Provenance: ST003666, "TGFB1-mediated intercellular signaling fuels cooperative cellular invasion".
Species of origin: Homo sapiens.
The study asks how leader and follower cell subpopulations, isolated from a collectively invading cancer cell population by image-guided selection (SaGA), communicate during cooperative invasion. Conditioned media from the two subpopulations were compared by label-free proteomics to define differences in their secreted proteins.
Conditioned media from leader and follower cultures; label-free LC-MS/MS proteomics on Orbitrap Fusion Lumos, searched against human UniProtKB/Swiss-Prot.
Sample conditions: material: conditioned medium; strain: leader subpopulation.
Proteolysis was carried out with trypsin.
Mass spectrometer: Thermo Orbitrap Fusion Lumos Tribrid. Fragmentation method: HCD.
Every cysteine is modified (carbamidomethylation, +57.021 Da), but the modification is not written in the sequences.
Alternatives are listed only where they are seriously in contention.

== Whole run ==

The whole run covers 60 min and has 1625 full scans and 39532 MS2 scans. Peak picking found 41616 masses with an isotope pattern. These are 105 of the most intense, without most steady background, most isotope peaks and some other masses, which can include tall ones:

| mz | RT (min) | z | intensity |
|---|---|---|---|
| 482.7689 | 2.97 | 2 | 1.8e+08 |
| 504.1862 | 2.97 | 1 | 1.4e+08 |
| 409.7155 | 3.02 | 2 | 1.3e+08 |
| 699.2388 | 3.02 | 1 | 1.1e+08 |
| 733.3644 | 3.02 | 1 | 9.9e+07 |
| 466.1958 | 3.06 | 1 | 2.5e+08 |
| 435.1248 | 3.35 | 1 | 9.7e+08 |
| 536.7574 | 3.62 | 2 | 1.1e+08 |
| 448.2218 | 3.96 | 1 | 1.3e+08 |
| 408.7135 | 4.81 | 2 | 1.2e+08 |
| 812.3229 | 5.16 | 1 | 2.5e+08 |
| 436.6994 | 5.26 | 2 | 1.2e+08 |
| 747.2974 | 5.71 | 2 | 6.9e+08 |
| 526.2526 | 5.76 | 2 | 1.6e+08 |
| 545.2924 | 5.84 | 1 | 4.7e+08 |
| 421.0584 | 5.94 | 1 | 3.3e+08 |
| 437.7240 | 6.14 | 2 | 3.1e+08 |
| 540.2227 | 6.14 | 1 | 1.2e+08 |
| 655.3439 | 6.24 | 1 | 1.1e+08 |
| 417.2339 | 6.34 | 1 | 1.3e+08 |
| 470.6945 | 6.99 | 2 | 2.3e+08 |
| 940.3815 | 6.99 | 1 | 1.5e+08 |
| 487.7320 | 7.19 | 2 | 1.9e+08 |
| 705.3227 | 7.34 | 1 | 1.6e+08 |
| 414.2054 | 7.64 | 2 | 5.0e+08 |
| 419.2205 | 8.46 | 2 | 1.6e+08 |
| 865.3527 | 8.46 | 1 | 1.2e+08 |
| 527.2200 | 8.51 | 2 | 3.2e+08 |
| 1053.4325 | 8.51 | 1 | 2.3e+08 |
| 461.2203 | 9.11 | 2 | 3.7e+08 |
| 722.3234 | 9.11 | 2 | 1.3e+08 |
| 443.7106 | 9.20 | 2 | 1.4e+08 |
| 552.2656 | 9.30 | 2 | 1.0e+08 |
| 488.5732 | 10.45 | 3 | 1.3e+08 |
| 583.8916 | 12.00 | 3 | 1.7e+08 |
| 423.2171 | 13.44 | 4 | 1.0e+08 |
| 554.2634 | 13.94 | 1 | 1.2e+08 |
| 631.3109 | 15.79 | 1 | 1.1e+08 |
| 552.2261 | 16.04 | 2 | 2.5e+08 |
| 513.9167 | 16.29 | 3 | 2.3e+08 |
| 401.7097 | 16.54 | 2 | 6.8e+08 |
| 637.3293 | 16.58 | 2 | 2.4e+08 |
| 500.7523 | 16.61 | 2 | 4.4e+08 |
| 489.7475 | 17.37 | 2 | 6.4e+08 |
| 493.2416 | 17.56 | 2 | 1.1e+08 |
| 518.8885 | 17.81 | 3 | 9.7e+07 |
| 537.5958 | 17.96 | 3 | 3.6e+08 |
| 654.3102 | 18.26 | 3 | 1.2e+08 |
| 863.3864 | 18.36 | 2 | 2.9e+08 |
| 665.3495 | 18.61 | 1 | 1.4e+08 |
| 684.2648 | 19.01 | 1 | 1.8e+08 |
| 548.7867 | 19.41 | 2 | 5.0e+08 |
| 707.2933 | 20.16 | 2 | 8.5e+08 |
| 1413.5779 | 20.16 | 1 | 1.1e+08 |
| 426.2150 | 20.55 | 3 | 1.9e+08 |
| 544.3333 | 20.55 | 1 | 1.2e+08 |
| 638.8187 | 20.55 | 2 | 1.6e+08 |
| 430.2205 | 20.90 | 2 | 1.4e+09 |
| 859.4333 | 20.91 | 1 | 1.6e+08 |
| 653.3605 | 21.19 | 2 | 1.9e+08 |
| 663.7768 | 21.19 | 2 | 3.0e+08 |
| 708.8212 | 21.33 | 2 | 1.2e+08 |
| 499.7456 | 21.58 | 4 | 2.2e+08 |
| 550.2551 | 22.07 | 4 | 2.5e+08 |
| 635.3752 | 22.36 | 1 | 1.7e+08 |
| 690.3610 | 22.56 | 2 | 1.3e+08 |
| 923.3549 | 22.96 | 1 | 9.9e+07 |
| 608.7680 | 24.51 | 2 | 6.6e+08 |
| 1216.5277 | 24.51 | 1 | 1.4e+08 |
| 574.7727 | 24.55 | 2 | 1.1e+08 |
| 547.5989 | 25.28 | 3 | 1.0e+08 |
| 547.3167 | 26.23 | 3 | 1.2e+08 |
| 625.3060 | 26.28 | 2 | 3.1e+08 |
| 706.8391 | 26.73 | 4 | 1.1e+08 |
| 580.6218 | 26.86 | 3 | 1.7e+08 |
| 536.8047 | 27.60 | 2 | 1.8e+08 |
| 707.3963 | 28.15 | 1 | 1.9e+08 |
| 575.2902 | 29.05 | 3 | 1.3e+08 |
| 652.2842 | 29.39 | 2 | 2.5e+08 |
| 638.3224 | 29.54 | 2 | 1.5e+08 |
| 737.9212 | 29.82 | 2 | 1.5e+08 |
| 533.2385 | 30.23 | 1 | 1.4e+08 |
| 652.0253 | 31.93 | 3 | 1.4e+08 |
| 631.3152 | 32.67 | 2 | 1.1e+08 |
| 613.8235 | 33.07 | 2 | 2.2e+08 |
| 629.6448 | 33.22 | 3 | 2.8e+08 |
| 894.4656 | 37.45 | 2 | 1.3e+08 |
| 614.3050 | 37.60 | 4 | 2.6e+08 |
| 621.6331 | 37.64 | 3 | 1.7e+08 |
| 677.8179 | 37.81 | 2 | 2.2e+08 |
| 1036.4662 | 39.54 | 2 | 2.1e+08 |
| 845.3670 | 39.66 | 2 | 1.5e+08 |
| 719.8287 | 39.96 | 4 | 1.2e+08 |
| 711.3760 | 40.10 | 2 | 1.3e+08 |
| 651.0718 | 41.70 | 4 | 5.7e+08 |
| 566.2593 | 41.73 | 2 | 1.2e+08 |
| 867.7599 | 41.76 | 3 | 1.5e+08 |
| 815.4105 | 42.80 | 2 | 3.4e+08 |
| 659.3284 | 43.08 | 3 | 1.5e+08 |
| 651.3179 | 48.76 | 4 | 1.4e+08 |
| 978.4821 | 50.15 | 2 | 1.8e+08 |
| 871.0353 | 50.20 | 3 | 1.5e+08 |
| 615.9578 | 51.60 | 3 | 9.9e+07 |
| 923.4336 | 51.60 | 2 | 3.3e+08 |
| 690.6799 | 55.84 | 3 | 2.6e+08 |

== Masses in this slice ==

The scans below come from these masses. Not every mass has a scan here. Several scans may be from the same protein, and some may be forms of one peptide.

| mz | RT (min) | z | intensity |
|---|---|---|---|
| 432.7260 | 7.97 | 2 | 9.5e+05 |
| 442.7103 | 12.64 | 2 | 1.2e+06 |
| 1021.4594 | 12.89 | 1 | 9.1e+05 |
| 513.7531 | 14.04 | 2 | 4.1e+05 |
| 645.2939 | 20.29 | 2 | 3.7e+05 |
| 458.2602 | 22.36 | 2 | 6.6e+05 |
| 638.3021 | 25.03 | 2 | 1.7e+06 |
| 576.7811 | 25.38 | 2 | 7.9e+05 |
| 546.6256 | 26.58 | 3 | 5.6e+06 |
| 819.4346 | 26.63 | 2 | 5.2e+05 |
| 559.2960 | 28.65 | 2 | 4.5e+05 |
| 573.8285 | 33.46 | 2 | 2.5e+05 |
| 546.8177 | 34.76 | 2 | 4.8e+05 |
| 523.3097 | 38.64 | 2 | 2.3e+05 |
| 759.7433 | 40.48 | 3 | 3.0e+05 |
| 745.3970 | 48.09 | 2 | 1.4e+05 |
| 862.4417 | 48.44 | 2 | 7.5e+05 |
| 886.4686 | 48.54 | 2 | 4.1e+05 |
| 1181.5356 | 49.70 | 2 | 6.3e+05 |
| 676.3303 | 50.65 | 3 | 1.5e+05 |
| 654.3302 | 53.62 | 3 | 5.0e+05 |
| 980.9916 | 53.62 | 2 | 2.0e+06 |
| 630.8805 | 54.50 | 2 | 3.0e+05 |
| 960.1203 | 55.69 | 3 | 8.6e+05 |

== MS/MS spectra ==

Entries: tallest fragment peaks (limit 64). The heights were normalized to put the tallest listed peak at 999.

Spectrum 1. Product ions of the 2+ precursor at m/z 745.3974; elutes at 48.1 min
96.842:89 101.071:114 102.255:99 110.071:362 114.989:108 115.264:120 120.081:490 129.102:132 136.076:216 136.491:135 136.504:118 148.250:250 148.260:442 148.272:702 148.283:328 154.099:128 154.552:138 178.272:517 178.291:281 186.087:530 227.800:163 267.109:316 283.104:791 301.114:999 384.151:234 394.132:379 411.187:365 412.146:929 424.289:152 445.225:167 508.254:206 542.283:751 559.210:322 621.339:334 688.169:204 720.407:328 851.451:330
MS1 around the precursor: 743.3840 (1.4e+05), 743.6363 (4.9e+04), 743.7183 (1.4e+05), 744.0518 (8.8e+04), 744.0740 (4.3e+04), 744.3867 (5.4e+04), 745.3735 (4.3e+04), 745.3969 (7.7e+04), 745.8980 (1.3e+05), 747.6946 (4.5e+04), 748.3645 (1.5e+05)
Peak assignments:
m/z 445.225: y(4)
m/z 542.283: y(5)
m/z 267.109: b(2)
m/z 508.254: b(4)
m/z 621.339: b(5)
m/z 720.407: b(6)
m/z 851.451: y(8)-H2O
m/z 411.187: DPPT internal
m/z 101.071: Imm-Q
m/z 110.071: Imm-H
Best match: HEQILVLDPPTDL
Confidence: 0.99

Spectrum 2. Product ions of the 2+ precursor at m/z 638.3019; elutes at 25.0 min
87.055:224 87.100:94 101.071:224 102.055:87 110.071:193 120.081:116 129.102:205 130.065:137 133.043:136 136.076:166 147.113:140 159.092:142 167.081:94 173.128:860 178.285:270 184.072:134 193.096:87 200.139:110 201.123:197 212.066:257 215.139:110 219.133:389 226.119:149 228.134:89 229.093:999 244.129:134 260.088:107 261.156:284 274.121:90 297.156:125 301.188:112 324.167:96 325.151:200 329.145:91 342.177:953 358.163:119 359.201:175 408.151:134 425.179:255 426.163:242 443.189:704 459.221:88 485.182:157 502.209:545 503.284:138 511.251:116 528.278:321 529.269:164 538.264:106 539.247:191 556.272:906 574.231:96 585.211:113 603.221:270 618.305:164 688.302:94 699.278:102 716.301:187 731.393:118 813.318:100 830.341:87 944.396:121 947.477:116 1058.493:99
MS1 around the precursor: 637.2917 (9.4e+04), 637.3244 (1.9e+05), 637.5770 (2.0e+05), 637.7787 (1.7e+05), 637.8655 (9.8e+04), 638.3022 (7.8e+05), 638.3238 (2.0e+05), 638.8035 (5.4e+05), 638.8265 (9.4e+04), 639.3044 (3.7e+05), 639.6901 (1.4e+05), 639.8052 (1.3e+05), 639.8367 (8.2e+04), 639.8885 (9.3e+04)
Peak assignments:
m/z 219.133: y(2)
m/z 229.093: b(2)
m/z 342.177: b(3)
m/z 502.209: b(4)
m/z 830.341: b(8)
m/z 944.396: b(9)
m/z 201.123: y(2)-H2O
m/z 212.066: b(2)-NH3
m/z 324.167: b(3)-H2O
m/z 325.151: b(3)-NH3
m/z 485.182: b(4)-NH3
m/z 813.318: b(8)-NH3
m/z 87.055: a(1)
m/z 329.145: PSGS internal
m/z 443.189: PSGSN internal
m/z 556.272: PSGSNI internal
m/z 133.043: Imm-C(cam)
Best match: NNLCPSGSNIIS
Confidence: 0.99

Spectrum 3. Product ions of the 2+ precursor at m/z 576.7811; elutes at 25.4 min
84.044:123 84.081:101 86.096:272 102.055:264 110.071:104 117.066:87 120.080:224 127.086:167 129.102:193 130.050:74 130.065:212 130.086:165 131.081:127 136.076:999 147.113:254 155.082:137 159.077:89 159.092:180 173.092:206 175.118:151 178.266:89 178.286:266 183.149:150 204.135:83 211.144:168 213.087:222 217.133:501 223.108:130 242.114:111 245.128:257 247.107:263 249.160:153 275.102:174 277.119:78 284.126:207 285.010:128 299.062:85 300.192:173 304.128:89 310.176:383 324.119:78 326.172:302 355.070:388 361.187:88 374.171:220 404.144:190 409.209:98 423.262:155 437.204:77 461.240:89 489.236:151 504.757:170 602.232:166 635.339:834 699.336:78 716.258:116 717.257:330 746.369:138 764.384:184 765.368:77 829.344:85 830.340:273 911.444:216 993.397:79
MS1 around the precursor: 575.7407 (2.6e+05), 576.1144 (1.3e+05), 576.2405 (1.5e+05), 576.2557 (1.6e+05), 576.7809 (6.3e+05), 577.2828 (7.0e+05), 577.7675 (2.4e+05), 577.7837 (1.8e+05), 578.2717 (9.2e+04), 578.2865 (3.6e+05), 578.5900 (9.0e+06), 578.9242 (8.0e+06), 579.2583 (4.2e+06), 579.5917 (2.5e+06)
Peak assignments:
m/z 147.113: y(1)
m/z 310.176: y(2)
m/z 423.262: y(3)
m/z 635.339: y(5)
m/z 764.384: y(6)
m/z 911.444: y(7)
m/z 504.757: y(8)++
m/z 242.114: b(3)
m/z 129.102: y(1)-H2O
m/z 130.086: y(1)-NH3
m/z 746.369: y(6)-H2O
m/z 117.066: a(2)
m/z 326.172: PDL internal
m/z 374.171: PFE internal
m/z 489.236: PDLY internal
m/z 699.336: PFEPDL internal
m/z 84.044: Imm-E-H2O
m/z 84.081: Imm-K-NH3
m/z 86.096: Imm-L/I
m/z 102.055: Imm-E
m/z 120.080: Imm-F
m/z 136.076: Imm-Y
Best match: SGPFEPDLYK
Confidence: 0.99

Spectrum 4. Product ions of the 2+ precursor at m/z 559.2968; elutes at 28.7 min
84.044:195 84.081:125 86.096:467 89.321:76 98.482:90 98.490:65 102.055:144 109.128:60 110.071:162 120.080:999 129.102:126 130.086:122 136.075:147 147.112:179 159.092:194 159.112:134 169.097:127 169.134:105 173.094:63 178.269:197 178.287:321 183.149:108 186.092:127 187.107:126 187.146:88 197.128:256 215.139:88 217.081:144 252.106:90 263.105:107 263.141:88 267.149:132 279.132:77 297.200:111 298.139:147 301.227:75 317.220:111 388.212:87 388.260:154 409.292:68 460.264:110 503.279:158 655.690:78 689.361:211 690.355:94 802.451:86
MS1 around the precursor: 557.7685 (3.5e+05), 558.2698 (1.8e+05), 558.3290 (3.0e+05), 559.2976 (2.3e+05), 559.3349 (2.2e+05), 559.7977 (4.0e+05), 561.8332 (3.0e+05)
Peak assignments:
m/z 147.112: y(1)
m/z 317.220: y(3)
m/z 388.260: y(4)
m/z 503.279: y(5)
m/z 689.361: y(6)
m/z 802.451: y(7)
m/z 187.107: b(2)
m/z 129.102: y(1)-H2O
m/z 130.086: y(1)-NH3
m/z 169.097: b(2)-H2O
m/z 298.139: b(3)-H2O
m/z 159.112: a(2)
m/z 84.044: Imm-E-H2O
m/z 84.081: Imm-K-NH3
m/z 86.096: Imm-L/I
m/z 102.055: Imm-E
m/z 159.092: Imm-W
Best match: VSELWDAGIK
Confidence: 0.99

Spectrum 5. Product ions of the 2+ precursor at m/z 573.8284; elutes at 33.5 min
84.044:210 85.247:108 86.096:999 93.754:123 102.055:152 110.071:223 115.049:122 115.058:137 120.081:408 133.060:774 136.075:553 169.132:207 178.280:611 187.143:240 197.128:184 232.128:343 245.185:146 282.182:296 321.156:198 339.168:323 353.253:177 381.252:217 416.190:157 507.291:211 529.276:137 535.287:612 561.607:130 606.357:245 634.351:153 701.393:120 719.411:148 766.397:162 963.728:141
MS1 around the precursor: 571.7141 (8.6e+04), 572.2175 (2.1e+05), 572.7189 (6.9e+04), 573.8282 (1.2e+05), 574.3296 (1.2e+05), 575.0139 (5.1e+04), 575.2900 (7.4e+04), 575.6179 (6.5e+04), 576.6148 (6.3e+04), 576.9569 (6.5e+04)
Peak assignments:
m/z 133.060: y(1)
m/z 232.128: y(2)
m/z 766.397: y(8)
m/z 282.182: b(3)
m/z 381.252: b(4)
m/z 719.411: b(8)
m/z 115.049: y(1)-H2O
m/z 701.393: b(8)-H2O
m/z 353.253: a(4)
m/z 339.168: PPGS internal
m/z 535.287: PPGSPV internal
m/z 86.096: Imm-L/I
Best match: APLVPPGSPVVN
Confidence: 0.85

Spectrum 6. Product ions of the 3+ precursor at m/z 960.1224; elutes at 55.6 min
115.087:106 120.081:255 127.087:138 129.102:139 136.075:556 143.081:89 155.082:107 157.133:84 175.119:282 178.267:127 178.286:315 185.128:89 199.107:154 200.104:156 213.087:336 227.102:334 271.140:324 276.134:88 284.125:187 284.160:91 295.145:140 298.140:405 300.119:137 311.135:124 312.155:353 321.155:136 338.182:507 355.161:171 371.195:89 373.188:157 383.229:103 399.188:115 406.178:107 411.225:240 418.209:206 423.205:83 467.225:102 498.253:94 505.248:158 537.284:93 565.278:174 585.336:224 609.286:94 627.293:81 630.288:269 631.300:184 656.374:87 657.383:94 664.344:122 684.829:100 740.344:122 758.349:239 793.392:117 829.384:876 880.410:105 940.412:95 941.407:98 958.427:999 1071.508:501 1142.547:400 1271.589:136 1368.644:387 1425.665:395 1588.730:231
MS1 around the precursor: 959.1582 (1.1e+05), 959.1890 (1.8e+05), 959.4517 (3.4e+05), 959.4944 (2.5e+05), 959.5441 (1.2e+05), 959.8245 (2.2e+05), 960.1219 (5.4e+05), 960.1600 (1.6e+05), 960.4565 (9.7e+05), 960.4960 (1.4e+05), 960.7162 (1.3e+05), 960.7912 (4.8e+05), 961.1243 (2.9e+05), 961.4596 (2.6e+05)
Peak assignments:
m/z 175.119: y(1)
m/z 338.182: y(2)
m/z 467.225: y(3)
m/z 630.288: y(4)
m/z 758.349: y(5)
m/z 829.384: y(6)
m/z 958.427: y(7)
m/z 1071.508: y(8)
m/z 1142.547: y(9)
m/z 1271.589: y(10)
m/z 1368.644: y(11)
m/z 684.829: y(11)++
m/z 1425.665: y(12)
m/z 1588.730: y(13)
m/z 143.081: b(2)
m/z 271.140: b(3)
m/z 418.209: b(4)
m/z 565.278: b(5)
m/z 664.344: b(6)
m/z 793.392: b(7)
m/z 321.155: y(2)-NH3
m/z 940.412: y(7)-H2O
m/z 941.407: y(7)-NH3
m/z 627.293: y(10)-H2O++
m/z 115.087: a(2)
m/z 537.284: a(5)
m/z 127.087: GP-CO internal
m/z 155.082: GP internal
m/z 157.133: AI-CO internal
m/z 185.128: AI internal
m/z 199.107: PE-CO internal
m/z 200.104: AQ internal
m/z 213.087: PD internal
m/z 227.102: PE internal
m/z 276.134: QF internal
m/z 284.125: GPE internal
m/z 295.145: FF internal
m/z 298.140: PEA internal
m/z 300.119: SPD internal
m/z 312.155: PDV internal
m/z 355.161: GPEA internal
m/z 399.188: SPDV internal
m/z 411.225: PDVV internal
m/z 423.205: QFF internal
m/z 120.081: Imm-F
m/z 136.075: Imm-Y
Best match: AAQFFVESPDVVYGPEAIEAQYEYR
Confidence: 0.99

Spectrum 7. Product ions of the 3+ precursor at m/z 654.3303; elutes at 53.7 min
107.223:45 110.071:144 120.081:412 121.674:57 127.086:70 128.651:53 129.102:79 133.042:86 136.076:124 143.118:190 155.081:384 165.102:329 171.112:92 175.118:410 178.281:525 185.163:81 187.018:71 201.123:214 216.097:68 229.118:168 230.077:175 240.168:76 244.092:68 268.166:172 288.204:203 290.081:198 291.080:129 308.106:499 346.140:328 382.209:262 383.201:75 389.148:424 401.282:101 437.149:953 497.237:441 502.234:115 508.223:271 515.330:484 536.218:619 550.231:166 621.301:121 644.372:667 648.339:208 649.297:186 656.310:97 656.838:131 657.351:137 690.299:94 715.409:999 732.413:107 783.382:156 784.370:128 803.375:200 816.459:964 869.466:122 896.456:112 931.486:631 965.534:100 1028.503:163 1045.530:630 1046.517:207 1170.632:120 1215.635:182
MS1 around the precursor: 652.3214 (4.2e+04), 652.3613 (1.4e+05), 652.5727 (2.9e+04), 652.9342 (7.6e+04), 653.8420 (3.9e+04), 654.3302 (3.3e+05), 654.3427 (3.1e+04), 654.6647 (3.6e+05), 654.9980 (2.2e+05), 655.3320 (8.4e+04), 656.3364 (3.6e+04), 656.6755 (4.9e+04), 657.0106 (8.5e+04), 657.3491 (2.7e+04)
Peak assignments:
m/z 175.118: y(1)
m/z 288.204: y(2)
m/z 401.282: y(3)
m/z 515.330: y(4)
m/z 644.372: y(5)
m/z 715.409: y(6)
m/z 816.459: y(7)
m/z 931.486: y(8)
m/z 1045.530: y(9)
m/z 1215.635: y(11)
m/z 308.106: b(2)
m/z 437.149: b(3)
m/z 536.218: b(4)
m/z 649.297: b(5)
m/z 803.375: b(7)
m/z 1028.503: y(9)-NH3
m/z 508.223: a(4)
m/z 127.086: PG-CO internal
m/z 143.118: GL-CO internal
m/z 155.081: PG internal
m/z 171.112: GL internal
m/z 201.123: EV-CO internal
m/z 216.097: EN-CO internal
m/z 229.118: EV internal
m/z 230.077: ND internal
m/z 244.092: EN internal
m/z 268.166: IPG internal
m/z 290.081: CE internal
m/z 382.209: PGLN internal
m/z 389.148: CEV internal
m/z 497.237: PGLND internal
m/z 502.234: CEVI internal
m/z 120.081: Imm-F
m/z 133.042: Imm-C(cam)
Best match: FCEVIPGLNDTAENLLR
Confidence: 0.99

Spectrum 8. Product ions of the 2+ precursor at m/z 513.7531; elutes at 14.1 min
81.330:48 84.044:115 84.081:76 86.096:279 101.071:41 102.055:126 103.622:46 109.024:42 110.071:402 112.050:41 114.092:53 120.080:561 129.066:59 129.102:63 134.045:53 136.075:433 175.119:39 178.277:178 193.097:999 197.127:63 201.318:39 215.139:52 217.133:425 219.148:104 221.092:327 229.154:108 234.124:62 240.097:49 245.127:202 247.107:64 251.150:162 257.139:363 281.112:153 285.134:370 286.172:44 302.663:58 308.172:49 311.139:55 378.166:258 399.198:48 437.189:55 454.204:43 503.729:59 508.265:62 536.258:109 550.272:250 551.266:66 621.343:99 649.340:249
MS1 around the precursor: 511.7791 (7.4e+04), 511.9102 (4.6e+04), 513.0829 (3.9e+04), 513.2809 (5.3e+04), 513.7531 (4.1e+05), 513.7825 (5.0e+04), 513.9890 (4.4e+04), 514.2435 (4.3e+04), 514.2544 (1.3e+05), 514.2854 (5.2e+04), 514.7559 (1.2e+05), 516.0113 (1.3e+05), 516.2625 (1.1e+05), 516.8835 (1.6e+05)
Peak assignments:
m/z 134.045: y(1)
m/z 281.112: y(2)
m/z 378.166: y(3)
m/z 251.150: b(2)
m/z 308.172: b(3)
m/z 550.272: b(5)
m/z 649.340: b(6)
m/z 621.343: a(6)
m/z 399.198: GQNV internal
m/z 437.189: HGQN internal
m/z 84.044: Imm-Q-NH3
m/z 86.096: Imm-L/I
m/z 101.071: Imm-Q
m/z 110.071: Imm-H
m/z 120.080: Imm-F
Best match: IHGQNVPFD
Confidence: 0.99

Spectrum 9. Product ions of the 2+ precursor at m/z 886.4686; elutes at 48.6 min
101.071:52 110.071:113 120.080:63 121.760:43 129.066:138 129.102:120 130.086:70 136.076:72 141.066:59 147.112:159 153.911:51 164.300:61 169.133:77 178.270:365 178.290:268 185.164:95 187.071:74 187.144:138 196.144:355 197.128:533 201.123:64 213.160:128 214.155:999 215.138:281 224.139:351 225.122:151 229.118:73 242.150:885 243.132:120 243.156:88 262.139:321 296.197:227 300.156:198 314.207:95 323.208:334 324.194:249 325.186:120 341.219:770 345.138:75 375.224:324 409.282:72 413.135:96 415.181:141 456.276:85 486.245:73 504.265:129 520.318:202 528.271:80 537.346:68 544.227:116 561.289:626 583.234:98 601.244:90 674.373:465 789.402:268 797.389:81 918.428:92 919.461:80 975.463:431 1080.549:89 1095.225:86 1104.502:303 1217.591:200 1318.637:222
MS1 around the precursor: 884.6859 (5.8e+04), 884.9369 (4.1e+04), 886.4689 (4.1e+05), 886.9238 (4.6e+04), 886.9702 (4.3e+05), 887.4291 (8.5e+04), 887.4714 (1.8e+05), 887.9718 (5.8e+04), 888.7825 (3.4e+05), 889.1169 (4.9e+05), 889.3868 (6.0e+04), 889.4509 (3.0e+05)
Peak assignments:
m/z 147.112: y(1)
m/z 262.139: y(2)
m/z 375.224: y(3)
m/z 504.265: y(4)
m/z 561.289: y(5)
m/z 674.373: y(6)
m/z 789.402: y(7)
m/z 975.463: y(9)
m/z 1104.502: y(10)
m/z 1217.591: y(11)
m/z 1318.637: y(12)
m/z 242.150: b(2)
m/z 341.219: b(3)
m/z 129.102: y(1)-H2O
m/z 130.086: y(1)-NH3
m/z 224.139: b(2)-H2O
m/z 225.122: b(2)-NH3
m/z 323.208: b(3)-H2O
m/z 324.194: b(3)-NH3
m/z 1080.549: b(10)-H2O
m/z 101.071: a(1)
m/z 214.155: a(2)
m/z 185.164: LV-CO internal
m/z 187.071: EG internal
m/z 187.144: LT-CO internal
m/z 197.128: LT-H2O internal
m/z 201.123: DL-CO internal
m/z 213.160: LV internal
m/z 215.138: LT internal
m/z 229.118: DL internal
m/z 243.132: LE internal
m/z 296.197: VLT-H2O internal
m/z 300.156: LEG internal
m/z 314.207: VLT internal
m/z 415.181: GEDL internal
Best match: QLVLTLEGEDLGELDK
Confidence: 0.99

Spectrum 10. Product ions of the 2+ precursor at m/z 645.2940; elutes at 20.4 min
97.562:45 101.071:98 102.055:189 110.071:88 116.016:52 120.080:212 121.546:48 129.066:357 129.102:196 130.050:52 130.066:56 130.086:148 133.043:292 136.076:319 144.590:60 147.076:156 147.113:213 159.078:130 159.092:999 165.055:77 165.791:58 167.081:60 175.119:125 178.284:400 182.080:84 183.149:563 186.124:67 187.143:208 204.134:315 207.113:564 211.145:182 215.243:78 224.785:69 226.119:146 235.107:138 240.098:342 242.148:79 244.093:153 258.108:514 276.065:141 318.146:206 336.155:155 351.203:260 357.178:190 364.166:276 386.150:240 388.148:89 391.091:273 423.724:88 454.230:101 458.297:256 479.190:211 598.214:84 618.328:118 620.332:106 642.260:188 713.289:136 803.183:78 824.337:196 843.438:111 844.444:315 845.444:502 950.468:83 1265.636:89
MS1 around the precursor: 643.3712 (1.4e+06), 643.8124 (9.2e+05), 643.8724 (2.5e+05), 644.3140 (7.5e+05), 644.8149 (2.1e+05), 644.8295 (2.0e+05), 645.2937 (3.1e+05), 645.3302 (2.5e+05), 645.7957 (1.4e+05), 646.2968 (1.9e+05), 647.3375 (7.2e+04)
Peak assignments:
m/z 147.113: y(1)
m/z 204.134: y(2)
m/z 364.166: y(3)
m/z 479.190: y(4)
m/z 642.260: y(5)
m/z 713.289: y(6)
m/z 235.107: b(2)
m/z 336.155: b(3)
m/z 129.102: y(1)-H2O
m/z 130.086: y(1)-NH3
m/z 186.124: y(2)-H2O
m/z 824.337: y(7)-NH3
m/z 318.146: b(3)-H2O
m/z 207.113: a(2)
m/z 101.071: Imm-Q
m/z 120.080: Imm-F
m/z 133.043: Imm-C(cam)
m/z 136.076: Imm-Y
Best match: SFTIQAYDCGK
Confidence: 0.99

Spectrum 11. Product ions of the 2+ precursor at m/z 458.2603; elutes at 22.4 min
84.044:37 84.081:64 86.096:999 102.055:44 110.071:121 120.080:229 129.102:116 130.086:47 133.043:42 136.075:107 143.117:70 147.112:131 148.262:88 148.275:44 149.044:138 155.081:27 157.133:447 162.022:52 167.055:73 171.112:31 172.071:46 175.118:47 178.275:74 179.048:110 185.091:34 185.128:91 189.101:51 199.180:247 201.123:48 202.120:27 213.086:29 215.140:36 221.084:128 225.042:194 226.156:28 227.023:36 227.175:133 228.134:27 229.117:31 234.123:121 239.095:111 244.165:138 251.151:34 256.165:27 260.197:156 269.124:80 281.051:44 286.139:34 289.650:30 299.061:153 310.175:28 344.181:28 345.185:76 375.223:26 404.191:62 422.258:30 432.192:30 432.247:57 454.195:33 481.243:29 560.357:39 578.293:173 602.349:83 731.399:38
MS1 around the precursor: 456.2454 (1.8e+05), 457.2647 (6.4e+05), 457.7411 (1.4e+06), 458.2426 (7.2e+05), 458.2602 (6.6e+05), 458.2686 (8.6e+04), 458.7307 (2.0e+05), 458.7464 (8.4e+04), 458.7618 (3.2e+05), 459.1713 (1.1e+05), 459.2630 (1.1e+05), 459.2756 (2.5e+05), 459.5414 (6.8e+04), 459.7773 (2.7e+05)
Peak assignments:
m/z 147.112: y(1)
m/z 260.197: y(2)
m/z 375.223: y(3)
m/z 432.247: y(4)
m/z 602.349: y(6)
m/z 731.399: y(7)
m/z 185.128: b(2)
m/z 129.102: y(1)-H2O
m/z 130.086: y(1)-NH3
m/z 157.133: a(2)
m/z 228.134: GLG internal
m/z 286.139: LGD internal
m/z 84.044: Imm-E-H2O
m/z 84.081: Imm-K-NH3
m/z 86.096: Imm-L/I
m/z 102.055: Imm-E
Best match: ALEGLGDLK
Confidence: 0.90

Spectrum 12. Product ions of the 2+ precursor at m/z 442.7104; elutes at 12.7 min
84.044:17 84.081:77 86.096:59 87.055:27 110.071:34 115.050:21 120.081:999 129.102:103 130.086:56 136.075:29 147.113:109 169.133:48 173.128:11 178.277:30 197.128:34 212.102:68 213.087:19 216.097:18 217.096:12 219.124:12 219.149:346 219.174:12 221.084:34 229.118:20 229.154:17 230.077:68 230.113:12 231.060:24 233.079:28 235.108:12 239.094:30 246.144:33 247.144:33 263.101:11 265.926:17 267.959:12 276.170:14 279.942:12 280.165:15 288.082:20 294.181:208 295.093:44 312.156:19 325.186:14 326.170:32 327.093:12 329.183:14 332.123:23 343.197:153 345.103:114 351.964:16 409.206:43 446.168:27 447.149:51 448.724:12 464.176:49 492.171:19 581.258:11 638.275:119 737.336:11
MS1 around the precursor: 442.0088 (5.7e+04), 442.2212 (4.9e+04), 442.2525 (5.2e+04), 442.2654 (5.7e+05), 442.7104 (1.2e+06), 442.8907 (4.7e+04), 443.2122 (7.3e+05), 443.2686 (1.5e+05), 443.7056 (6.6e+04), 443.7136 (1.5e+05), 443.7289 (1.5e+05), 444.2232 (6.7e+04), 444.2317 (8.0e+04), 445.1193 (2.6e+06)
Peak assignments:
m/z 147.113: y(1)
m/z 294.181: y(2)
m/z 409.206: y(3)
m/z 581.258: y(5)
m/z 638.275: y(6)
m/z 737.336: y(7)
m/z 247.144: b(2)
m/z 129.102: y(1)-H2O
m/z 130.086: y(1)-NH3
m/z 219.149: a(2)
m/z 276.170: a(3)
m/z 87.055: GG-CO internal
m/z 115.050: GG internal
m/z 230.077: GGD internal
m/z 231.060: DD internal
m/z 235.108: DF-CO internal
m/z 263.101: DF internal
m/z 288.082: GDD internal
m/z 345.103: GGDD internal
m/z 84.081: Imm-K-NH3
m/z 120.081: Imm-F
Best match: FVGGDDFK
Confidence: 0.99

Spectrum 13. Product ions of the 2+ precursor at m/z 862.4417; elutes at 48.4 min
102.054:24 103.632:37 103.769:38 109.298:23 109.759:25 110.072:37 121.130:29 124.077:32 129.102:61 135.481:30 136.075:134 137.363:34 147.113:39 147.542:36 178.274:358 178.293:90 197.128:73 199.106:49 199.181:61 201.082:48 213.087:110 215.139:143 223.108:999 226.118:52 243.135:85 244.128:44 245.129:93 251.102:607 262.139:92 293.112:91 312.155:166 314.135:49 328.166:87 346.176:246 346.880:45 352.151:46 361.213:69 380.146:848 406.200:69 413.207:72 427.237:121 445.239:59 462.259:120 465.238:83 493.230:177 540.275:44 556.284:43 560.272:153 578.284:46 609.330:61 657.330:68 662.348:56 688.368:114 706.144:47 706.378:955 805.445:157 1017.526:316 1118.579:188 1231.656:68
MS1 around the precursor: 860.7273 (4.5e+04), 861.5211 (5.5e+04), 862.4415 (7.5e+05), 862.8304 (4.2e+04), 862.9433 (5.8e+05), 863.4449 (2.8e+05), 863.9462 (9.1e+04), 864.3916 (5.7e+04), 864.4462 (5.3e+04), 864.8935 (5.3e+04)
Peak assignments:
m/z 147.113: y(1)
m/z 262.139: y(2)
m/z 361.213: y(3)
m/z 462.259: y(4)
m/z 609.330: y(5)
m/z 706.378: y(6)
m/z 805.445: y(7)
m/z 1017.526: y(9)
m/z 1118.579: y(10)
m/z 1231.656: y(11)
m/z 251.102: b(2)
m/z 380.146: b(3)
m/z 493.230: b(4)
m/z 129.102: y(1)-H2O
m/z 244.128: y(2)-H2O
m/z 688.368: y(6)-H2O
m/z 223.108: a(2)
m/z 352.151: a(3)
m/z 465.238: a(4)
m/z 197.128: VP internal
m/z 199.106: TP internal
m/z 213.087: PD internal
m/z 215.139: IT internal
m/z 243.135: EI internal
m/z 245.129: PF internal
m/z 293.112: YE internal
m/z 312.155: PDV internal
m/z 314.135: TPD internal
m/z 328.166: PFT-H2O internal
m/z 346.176: PFT internal
m/z 406.200: YEI internal
m/z 413.207: TPDV internal
m/z 560.272: PFTVD internal
m/z 657.330: PDVPFT internal
m/z 102.054: Imm-E
m/z 136.075: Imm-Y
Best match: SYEIITPDVPFTVDK
Confidence: 0.99

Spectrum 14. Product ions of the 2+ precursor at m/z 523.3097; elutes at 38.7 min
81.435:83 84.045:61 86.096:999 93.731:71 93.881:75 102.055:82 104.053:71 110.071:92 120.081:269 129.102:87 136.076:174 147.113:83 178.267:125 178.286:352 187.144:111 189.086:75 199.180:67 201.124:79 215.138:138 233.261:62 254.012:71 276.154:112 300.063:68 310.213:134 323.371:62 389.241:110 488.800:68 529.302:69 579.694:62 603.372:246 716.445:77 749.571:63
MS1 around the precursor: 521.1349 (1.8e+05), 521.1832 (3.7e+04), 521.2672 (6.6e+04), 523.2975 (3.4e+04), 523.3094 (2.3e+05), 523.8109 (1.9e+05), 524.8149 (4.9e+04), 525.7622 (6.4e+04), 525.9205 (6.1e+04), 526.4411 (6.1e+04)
Peak assignments:
m/z 147.113: y(1)
m/z 276.154: y(2)
m/z 389.241: y(3)
m/z 603.372: y(5)
m/z 716.445: y(6)
m/z 129.102: y(1)-H2O
m/z 102.055: a(1)
m/z 189.086: a(2)
m/z 187.144: IT-CO internal
m/z 201.124: SL internal
m/z 215.138: IT internal
m/z 84.045: Imm-E-H2O
m/z 86.096: Imm-L/I
Best match: ESLITLIEK
Confidence: 0.80

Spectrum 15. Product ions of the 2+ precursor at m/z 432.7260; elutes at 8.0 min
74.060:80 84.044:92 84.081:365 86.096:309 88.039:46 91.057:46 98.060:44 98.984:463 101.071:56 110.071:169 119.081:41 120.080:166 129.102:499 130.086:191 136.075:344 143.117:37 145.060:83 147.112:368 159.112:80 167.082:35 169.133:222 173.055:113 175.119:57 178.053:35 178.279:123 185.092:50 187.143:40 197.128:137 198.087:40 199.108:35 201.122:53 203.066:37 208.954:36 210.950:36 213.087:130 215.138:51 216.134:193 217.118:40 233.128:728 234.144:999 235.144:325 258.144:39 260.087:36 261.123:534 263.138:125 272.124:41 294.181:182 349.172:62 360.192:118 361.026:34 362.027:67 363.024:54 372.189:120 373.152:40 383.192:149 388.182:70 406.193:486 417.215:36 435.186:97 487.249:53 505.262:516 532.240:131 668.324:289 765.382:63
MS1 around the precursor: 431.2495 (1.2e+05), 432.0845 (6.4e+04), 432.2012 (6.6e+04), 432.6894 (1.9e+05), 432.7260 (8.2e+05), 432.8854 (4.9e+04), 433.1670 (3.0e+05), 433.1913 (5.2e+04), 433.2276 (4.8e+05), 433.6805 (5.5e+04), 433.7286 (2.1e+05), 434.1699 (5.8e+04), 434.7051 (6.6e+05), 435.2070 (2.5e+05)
Peak assignments:
m/z 147.112: y(1)
m/z 234.144: y(2)
m/z 349.172: y(3)
m/z 406.193: y(4)
m/z 505.262: y(5)
m/z 668.324: y(6)
m/z 765.382: y(7)
m/z 383.192: y(7)++
m/z 197.128: b(2)
m/z 360.192: b(3)
m/z 129.102: y(1)-H2O
m/z 130.086: y(1)-NH3
m/z 216.134: y(2)-H2O
m/z 217.118: y(2)-NH3
m/z 388.182: y(4)-H2O
m/z 487.249: y(5)-H2O
m/z 169.133: a(2)
m/z 145.060: GD-CO internal
m/z 173.055: GD internal
m/z 203.066: DS internal
m/z 233.128: PY-CO internal
m/z 235.144: YV-CO internal
m/z 260.087: GDS internal
m/z 261.123: PY internal
m/z 263.138: YV internal
m/z 272.124: VGD internal
m/z 417.215: PYVG internal
m/z 435.186: YVGD internal
m/z 532.240: PYVGD internal
m/z 84.081: Imm-K-NH3
m/z 88.039: Imm-D
m/z 136.075: Imm-Y
Best match: VPYVGDSK
Confidence: 0.99

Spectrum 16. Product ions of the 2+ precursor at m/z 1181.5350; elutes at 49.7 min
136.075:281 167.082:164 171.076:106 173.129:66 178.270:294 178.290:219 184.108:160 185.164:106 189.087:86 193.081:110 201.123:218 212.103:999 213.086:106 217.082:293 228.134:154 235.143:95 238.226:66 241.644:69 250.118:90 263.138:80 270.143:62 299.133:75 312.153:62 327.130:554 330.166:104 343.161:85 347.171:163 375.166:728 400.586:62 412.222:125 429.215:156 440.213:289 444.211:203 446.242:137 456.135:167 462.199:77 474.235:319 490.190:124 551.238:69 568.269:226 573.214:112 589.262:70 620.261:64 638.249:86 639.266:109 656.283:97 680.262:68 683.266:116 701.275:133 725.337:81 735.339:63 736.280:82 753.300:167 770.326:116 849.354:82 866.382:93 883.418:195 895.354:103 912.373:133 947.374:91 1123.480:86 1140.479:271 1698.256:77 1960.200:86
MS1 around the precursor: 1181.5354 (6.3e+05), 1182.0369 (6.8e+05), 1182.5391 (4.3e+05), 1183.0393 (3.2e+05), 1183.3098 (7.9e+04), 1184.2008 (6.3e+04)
Peak assignments:
m/z 193.081: y(2)
m/z 217.082: b(2)
m/z 330.166: b(3)
m/z 444.211: b(4)
m/z 656.283: b(6)
m/z 770.326: b(7)
m/z 883.418: b(8)
m/z 312.153: b(3)-H2O
m/z 639.266: b(6)-NH3
m/z 753.300: b(7)-NH3
m/z 866.382: b(8)-NH3
m/z 189.087: a(2)
m/z 136.075: Imm-Y
Best match: TDLNPDNLQGGDDLDPNYVLSS
Confidence: 0.90

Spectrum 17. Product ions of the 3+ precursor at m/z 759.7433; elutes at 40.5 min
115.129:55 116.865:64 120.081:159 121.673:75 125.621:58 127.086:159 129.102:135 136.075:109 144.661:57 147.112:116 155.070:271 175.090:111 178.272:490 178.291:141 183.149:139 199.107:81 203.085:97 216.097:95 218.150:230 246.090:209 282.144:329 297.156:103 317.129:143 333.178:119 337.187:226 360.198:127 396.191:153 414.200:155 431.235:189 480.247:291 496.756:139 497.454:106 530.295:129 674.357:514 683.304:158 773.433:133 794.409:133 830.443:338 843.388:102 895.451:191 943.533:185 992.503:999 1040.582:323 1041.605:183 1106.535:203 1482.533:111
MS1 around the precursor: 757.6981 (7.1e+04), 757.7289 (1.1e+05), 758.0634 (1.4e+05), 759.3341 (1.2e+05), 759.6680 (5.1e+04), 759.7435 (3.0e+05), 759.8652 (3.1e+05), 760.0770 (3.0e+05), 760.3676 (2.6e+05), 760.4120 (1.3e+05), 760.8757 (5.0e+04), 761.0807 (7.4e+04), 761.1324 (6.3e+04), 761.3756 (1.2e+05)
Peak assignments:
m/z 360.198: y(4)
m/z 431.235: y(5)
m/z 530.295: y(6)
m/z 674.357: y(8)
m/z 773.433: y(9)
m/z 830.443: y(10)
m/z 943.533: y(11)
m/z 1040.582: y(12)
m/z 297.156: PAQ internal
Best match: VLLQTPAQAGEEPLGVGSVAAGGR
Confidence: 0.90

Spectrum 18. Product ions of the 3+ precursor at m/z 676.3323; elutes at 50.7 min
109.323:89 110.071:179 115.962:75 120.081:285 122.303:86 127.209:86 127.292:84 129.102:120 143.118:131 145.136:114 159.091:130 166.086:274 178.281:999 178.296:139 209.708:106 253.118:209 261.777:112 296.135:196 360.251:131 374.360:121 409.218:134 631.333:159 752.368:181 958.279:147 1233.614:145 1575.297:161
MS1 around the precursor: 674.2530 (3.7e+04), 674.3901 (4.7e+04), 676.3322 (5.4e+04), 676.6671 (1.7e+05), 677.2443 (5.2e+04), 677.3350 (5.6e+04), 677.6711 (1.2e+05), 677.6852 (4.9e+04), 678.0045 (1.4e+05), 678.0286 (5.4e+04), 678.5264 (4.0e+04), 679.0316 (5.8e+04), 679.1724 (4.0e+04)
Peak assignments:
m/z 166.086: y(1)
m/z 253.118: y(2)
m/z 296.135: b(3)
m/z 409.218: b(4)
m/z 752.368: b(14)++
m/z 110.071: Imm-H
m/z 120.081: Imm-F
Best match: SAHLLPEHIFDGEGLASSF
Confidence: 0.90

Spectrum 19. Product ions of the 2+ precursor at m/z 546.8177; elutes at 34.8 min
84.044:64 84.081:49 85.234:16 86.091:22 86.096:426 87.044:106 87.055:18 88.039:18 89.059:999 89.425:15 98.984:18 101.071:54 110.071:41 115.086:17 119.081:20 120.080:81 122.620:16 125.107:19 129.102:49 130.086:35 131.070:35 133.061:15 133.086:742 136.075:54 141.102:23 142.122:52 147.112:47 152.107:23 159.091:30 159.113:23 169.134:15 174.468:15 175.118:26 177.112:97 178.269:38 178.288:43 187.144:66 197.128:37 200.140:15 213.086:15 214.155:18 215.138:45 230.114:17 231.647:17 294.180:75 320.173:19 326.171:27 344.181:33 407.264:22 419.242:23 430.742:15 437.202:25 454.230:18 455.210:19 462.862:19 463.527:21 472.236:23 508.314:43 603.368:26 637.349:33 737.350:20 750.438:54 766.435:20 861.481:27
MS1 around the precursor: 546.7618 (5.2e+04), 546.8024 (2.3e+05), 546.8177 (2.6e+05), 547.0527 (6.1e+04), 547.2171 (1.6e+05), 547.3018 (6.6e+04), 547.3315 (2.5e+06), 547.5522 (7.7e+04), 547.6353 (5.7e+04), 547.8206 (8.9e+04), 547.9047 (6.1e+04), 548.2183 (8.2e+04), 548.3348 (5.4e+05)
Peak assignments:
m/z 147.112: y(1)
m/z 294.180: y(2)
m/z 407.264: y(3)
m/z 508.314: y(4)
m/z 637.349: y(5)
m/z 750.438: y(6)
m/z 215.138: b(2)
m/z 129.102: y(1)-H2O
m/z 130.086: y(1)-NH3
m/z 861.481: y(7)-NH3
m/z 430.742: y(7)-H2O++
m/z 197.128: b(2)-H2O
m/z 326.171: b(3)-NH3
m/z 187.144: a(2)
m/z 344.181: IET internal
m/z 472.236: TQIE internal
m/z 84.044: Imm-E-H2O
m/z 84.081: Imm-K-NH3
m/z 86.096: Imm-L/I
m/z 101.071: Imm-Q
m/z 120.080: Imm-F
Best match: LTQIETLFK
Confidence: 0.95

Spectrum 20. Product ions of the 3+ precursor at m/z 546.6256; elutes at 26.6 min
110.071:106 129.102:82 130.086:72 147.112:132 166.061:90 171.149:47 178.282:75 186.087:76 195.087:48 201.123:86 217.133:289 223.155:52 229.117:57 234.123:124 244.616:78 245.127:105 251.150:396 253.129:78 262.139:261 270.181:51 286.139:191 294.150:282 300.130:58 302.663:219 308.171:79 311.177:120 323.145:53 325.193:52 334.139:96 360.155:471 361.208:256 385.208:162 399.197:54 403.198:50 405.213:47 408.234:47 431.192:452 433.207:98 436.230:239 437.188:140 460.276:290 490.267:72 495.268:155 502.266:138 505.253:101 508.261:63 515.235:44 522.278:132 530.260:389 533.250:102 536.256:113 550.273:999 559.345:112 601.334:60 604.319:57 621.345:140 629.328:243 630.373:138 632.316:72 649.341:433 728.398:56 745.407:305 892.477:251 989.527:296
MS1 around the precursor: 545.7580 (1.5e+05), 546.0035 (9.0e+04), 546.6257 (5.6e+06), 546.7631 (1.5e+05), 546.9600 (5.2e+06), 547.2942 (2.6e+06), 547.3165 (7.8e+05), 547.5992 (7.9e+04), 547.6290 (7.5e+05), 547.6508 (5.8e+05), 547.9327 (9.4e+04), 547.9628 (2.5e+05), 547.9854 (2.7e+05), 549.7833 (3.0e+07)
Compared with scan 8, this peptide measures about 611.36 Da heavier. The peaks in common include scan 8's b(2), b(3), b(5) and b(6). Moved by the same mass: that scan's y(1) to 745.407 (y(7) here), y(2) to 892.477 (y(8) here), y(3) to 989.527 (y(9) here).
Peak assignments:
m/z 147.112: y(1)
m/z 262.139: y(2)
m/z 361.208: y(3)
m/z 460.276: y(4)
m/z 559.345: y(5)
m/z 745.407: y(7)
m/z 892.477: y(8)
m/z 989.527: y(9)
m/z 495.268: y(9)++
m/z 251.150: b(2)
m/z 308.171: b(3)
m/z 436.230: b(4)
m/z 550.273: b(5)
m/z 649.341: b(6)
m/z 129.102: y(1)-H2O
m/z 130.086: y(1)-NH3
m/z 533.250: b(5)-NH3
m/z 632.316: b(6)-NH3
m/z 223.155: a(2)
m/z 408.234: a(4)
m/z 522.278: a(5)
m/z 621.345: a(6)
m/z 186.087: GQ internal
m/z 195.087: HG internal
m/z 217.133: PF-CO internal
m/z 245.127: PF internal
m/z 270.181: AVV internal
m/z 286.139: DAV internal
m/z 300.130: GQN internal
m/z 323.145: HGQ internal
m/z 334.139: FDA internal
m/z 360.155: PFD internal
m/z 385.208: DAVV internal
m/z 399.197: GQNV internal
m/z 431.192: PFDA internal
m/z 433.207: FDAV internal
m/z 437.188: HGQN internal
m/z 530.260: PFDAV internal
m/z 629.328: PFDAVV internal
m/z 110.071: Imm-H
Best match: IHGQNVPFDAVVVDK
Confidence: 0.99

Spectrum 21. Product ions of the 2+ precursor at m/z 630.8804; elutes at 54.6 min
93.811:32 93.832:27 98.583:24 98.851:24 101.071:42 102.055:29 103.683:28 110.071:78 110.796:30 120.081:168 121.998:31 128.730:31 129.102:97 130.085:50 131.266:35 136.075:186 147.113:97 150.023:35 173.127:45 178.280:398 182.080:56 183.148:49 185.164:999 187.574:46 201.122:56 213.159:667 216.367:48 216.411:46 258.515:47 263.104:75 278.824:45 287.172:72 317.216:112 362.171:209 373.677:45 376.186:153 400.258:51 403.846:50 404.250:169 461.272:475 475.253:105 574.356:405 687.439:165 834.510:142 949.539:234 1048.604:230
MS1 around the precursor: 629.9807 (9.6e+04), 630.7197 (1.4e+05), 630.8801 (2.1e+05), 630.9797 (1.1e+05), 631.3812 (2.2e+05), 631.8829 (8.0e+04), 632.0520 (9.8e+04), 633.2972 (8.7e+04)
Peak assignments:
m/z 147.113: y(1)
m/z 317.216: y(3)
m/z 404.250: y(4)
m/z 461.272: y(5)
m/z 574.356: y(6)
m/z 687.439: y(7)
m/z 834.510: y(8)
m/z 949.539: y(9)
m/z 1048.604: y(10)
m/z 213.159: b(2)
m/z 129.102: y(1)-H2O
m/z 130.085: y(1)-NH3
m/z 185.164: a(2)
m/z 263.104: DF internal
m/z 362.171: VDF internal
m/z 376.186: DFL internal
m/z 475.253: LVDF internal
m/z 120.081: Imm-F
Best match: VLVDFLIGSGLK
Confidence: 0.99

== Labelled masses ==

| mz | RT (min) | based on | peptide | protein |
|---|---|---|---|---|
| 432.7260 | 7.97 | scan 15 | VPYVGDSK | ISYNA1 |
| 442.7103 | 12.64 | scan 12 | FVGGDDFK | ISYNA1 |
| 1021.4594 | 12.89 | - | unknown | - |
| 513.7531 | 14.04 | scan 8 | IHGQNVPFD | CLSTN1 |
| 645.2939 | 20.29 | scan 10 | SFTIQAYDCGK | CLSTN1 |
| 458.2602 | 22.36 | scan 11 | ALEGLGDLK | HARS1 (or a close relative) |
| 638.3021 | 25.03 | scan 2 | NNLCPSGSNIIS | CD81 |
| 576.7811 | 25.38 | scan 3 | SGPFEPDLYK | PA2G4 |
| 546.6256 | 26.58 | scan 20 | IHGQNVPFDAVVVDK | CLSTN1 |
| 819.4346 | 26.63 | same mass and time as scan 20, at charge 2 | IHGQNVPFDAVVVDK | CLSTN1 |
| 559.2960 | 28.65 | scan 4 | VSELWDAGIK | HARS1 |
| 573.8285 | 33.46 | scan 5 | APLVPPGSPVVN | ISYNA1 |
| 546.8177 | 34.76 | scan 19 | LTQIETLFK | CKB |
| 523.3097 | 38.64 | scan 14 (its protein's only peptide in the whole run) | ESLITLIEK (uncertain) | CPD, if the peptide is right (rests on one peptide) |
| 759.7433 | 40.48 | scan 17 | VLLQTPAQAGEEPLGVGSVAAGGR | HARS1 |
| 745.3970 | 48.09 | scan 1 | HEQILVLDPPTDL | VAPA |
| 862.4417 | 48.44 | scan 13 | SYEIITPDVPFTVDK | CLSTN1 |
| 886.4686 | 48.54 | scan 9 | QLVLTLEGEDLGELDK | CLSTN1 |
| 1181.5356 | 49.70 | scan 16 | TDLNPDNLQGGDDLDPNYVLSS | CKB |
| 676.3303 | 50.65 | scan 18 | SAHLLPEHIFDGEGLASSF | ITGA6 |
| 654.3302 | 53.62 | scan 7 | FCEVIPGLNDTAENLLR | ISYNA1 |
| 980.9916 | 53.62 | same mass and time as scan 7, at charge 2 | FCEVIPGLNDTAENLLR | ISYNA1 |
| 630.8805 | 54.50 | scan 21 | VLVDFLIGSGLK | ISYNA1 |
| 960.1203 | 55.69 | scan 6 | AAQFFVESPDVVYGPEAIEAQYEYR | ISYNA1 |

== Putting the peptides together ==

- Scans 4, 11 and 17: 3 peptides of Histidine--tRNA ligase, cytoplasmic (HARS1, P12081). These scans cover residues 295-303, 339-362 and 428-437 of its 509 residues. 1 of the peptides could also come from a close relative.
- Scans 5, 6, 7, 12, 15 and 21: 6 peptides of Inositol-3-phosphate synthase 1 (ISYNA1, Q9NPH2). These scans cover residues 4-28, 234-250, 298-305, 314-325, 386-393 and 466-477 of its 558 residues.
- Scans 8, 9, 10, 13 and 20: 5 peptides of Calsyntenin-1 (CLSTN1, O94985). These scans cover residues 89-103, 125-135, 201-215 and 585-600 of its 981 residues.
- Scans 16 and 19: 2 peptides of Creatine kinase B-type (CKB, P12277). These scans cover residues 108-129 and 257-265 of its 381 residues.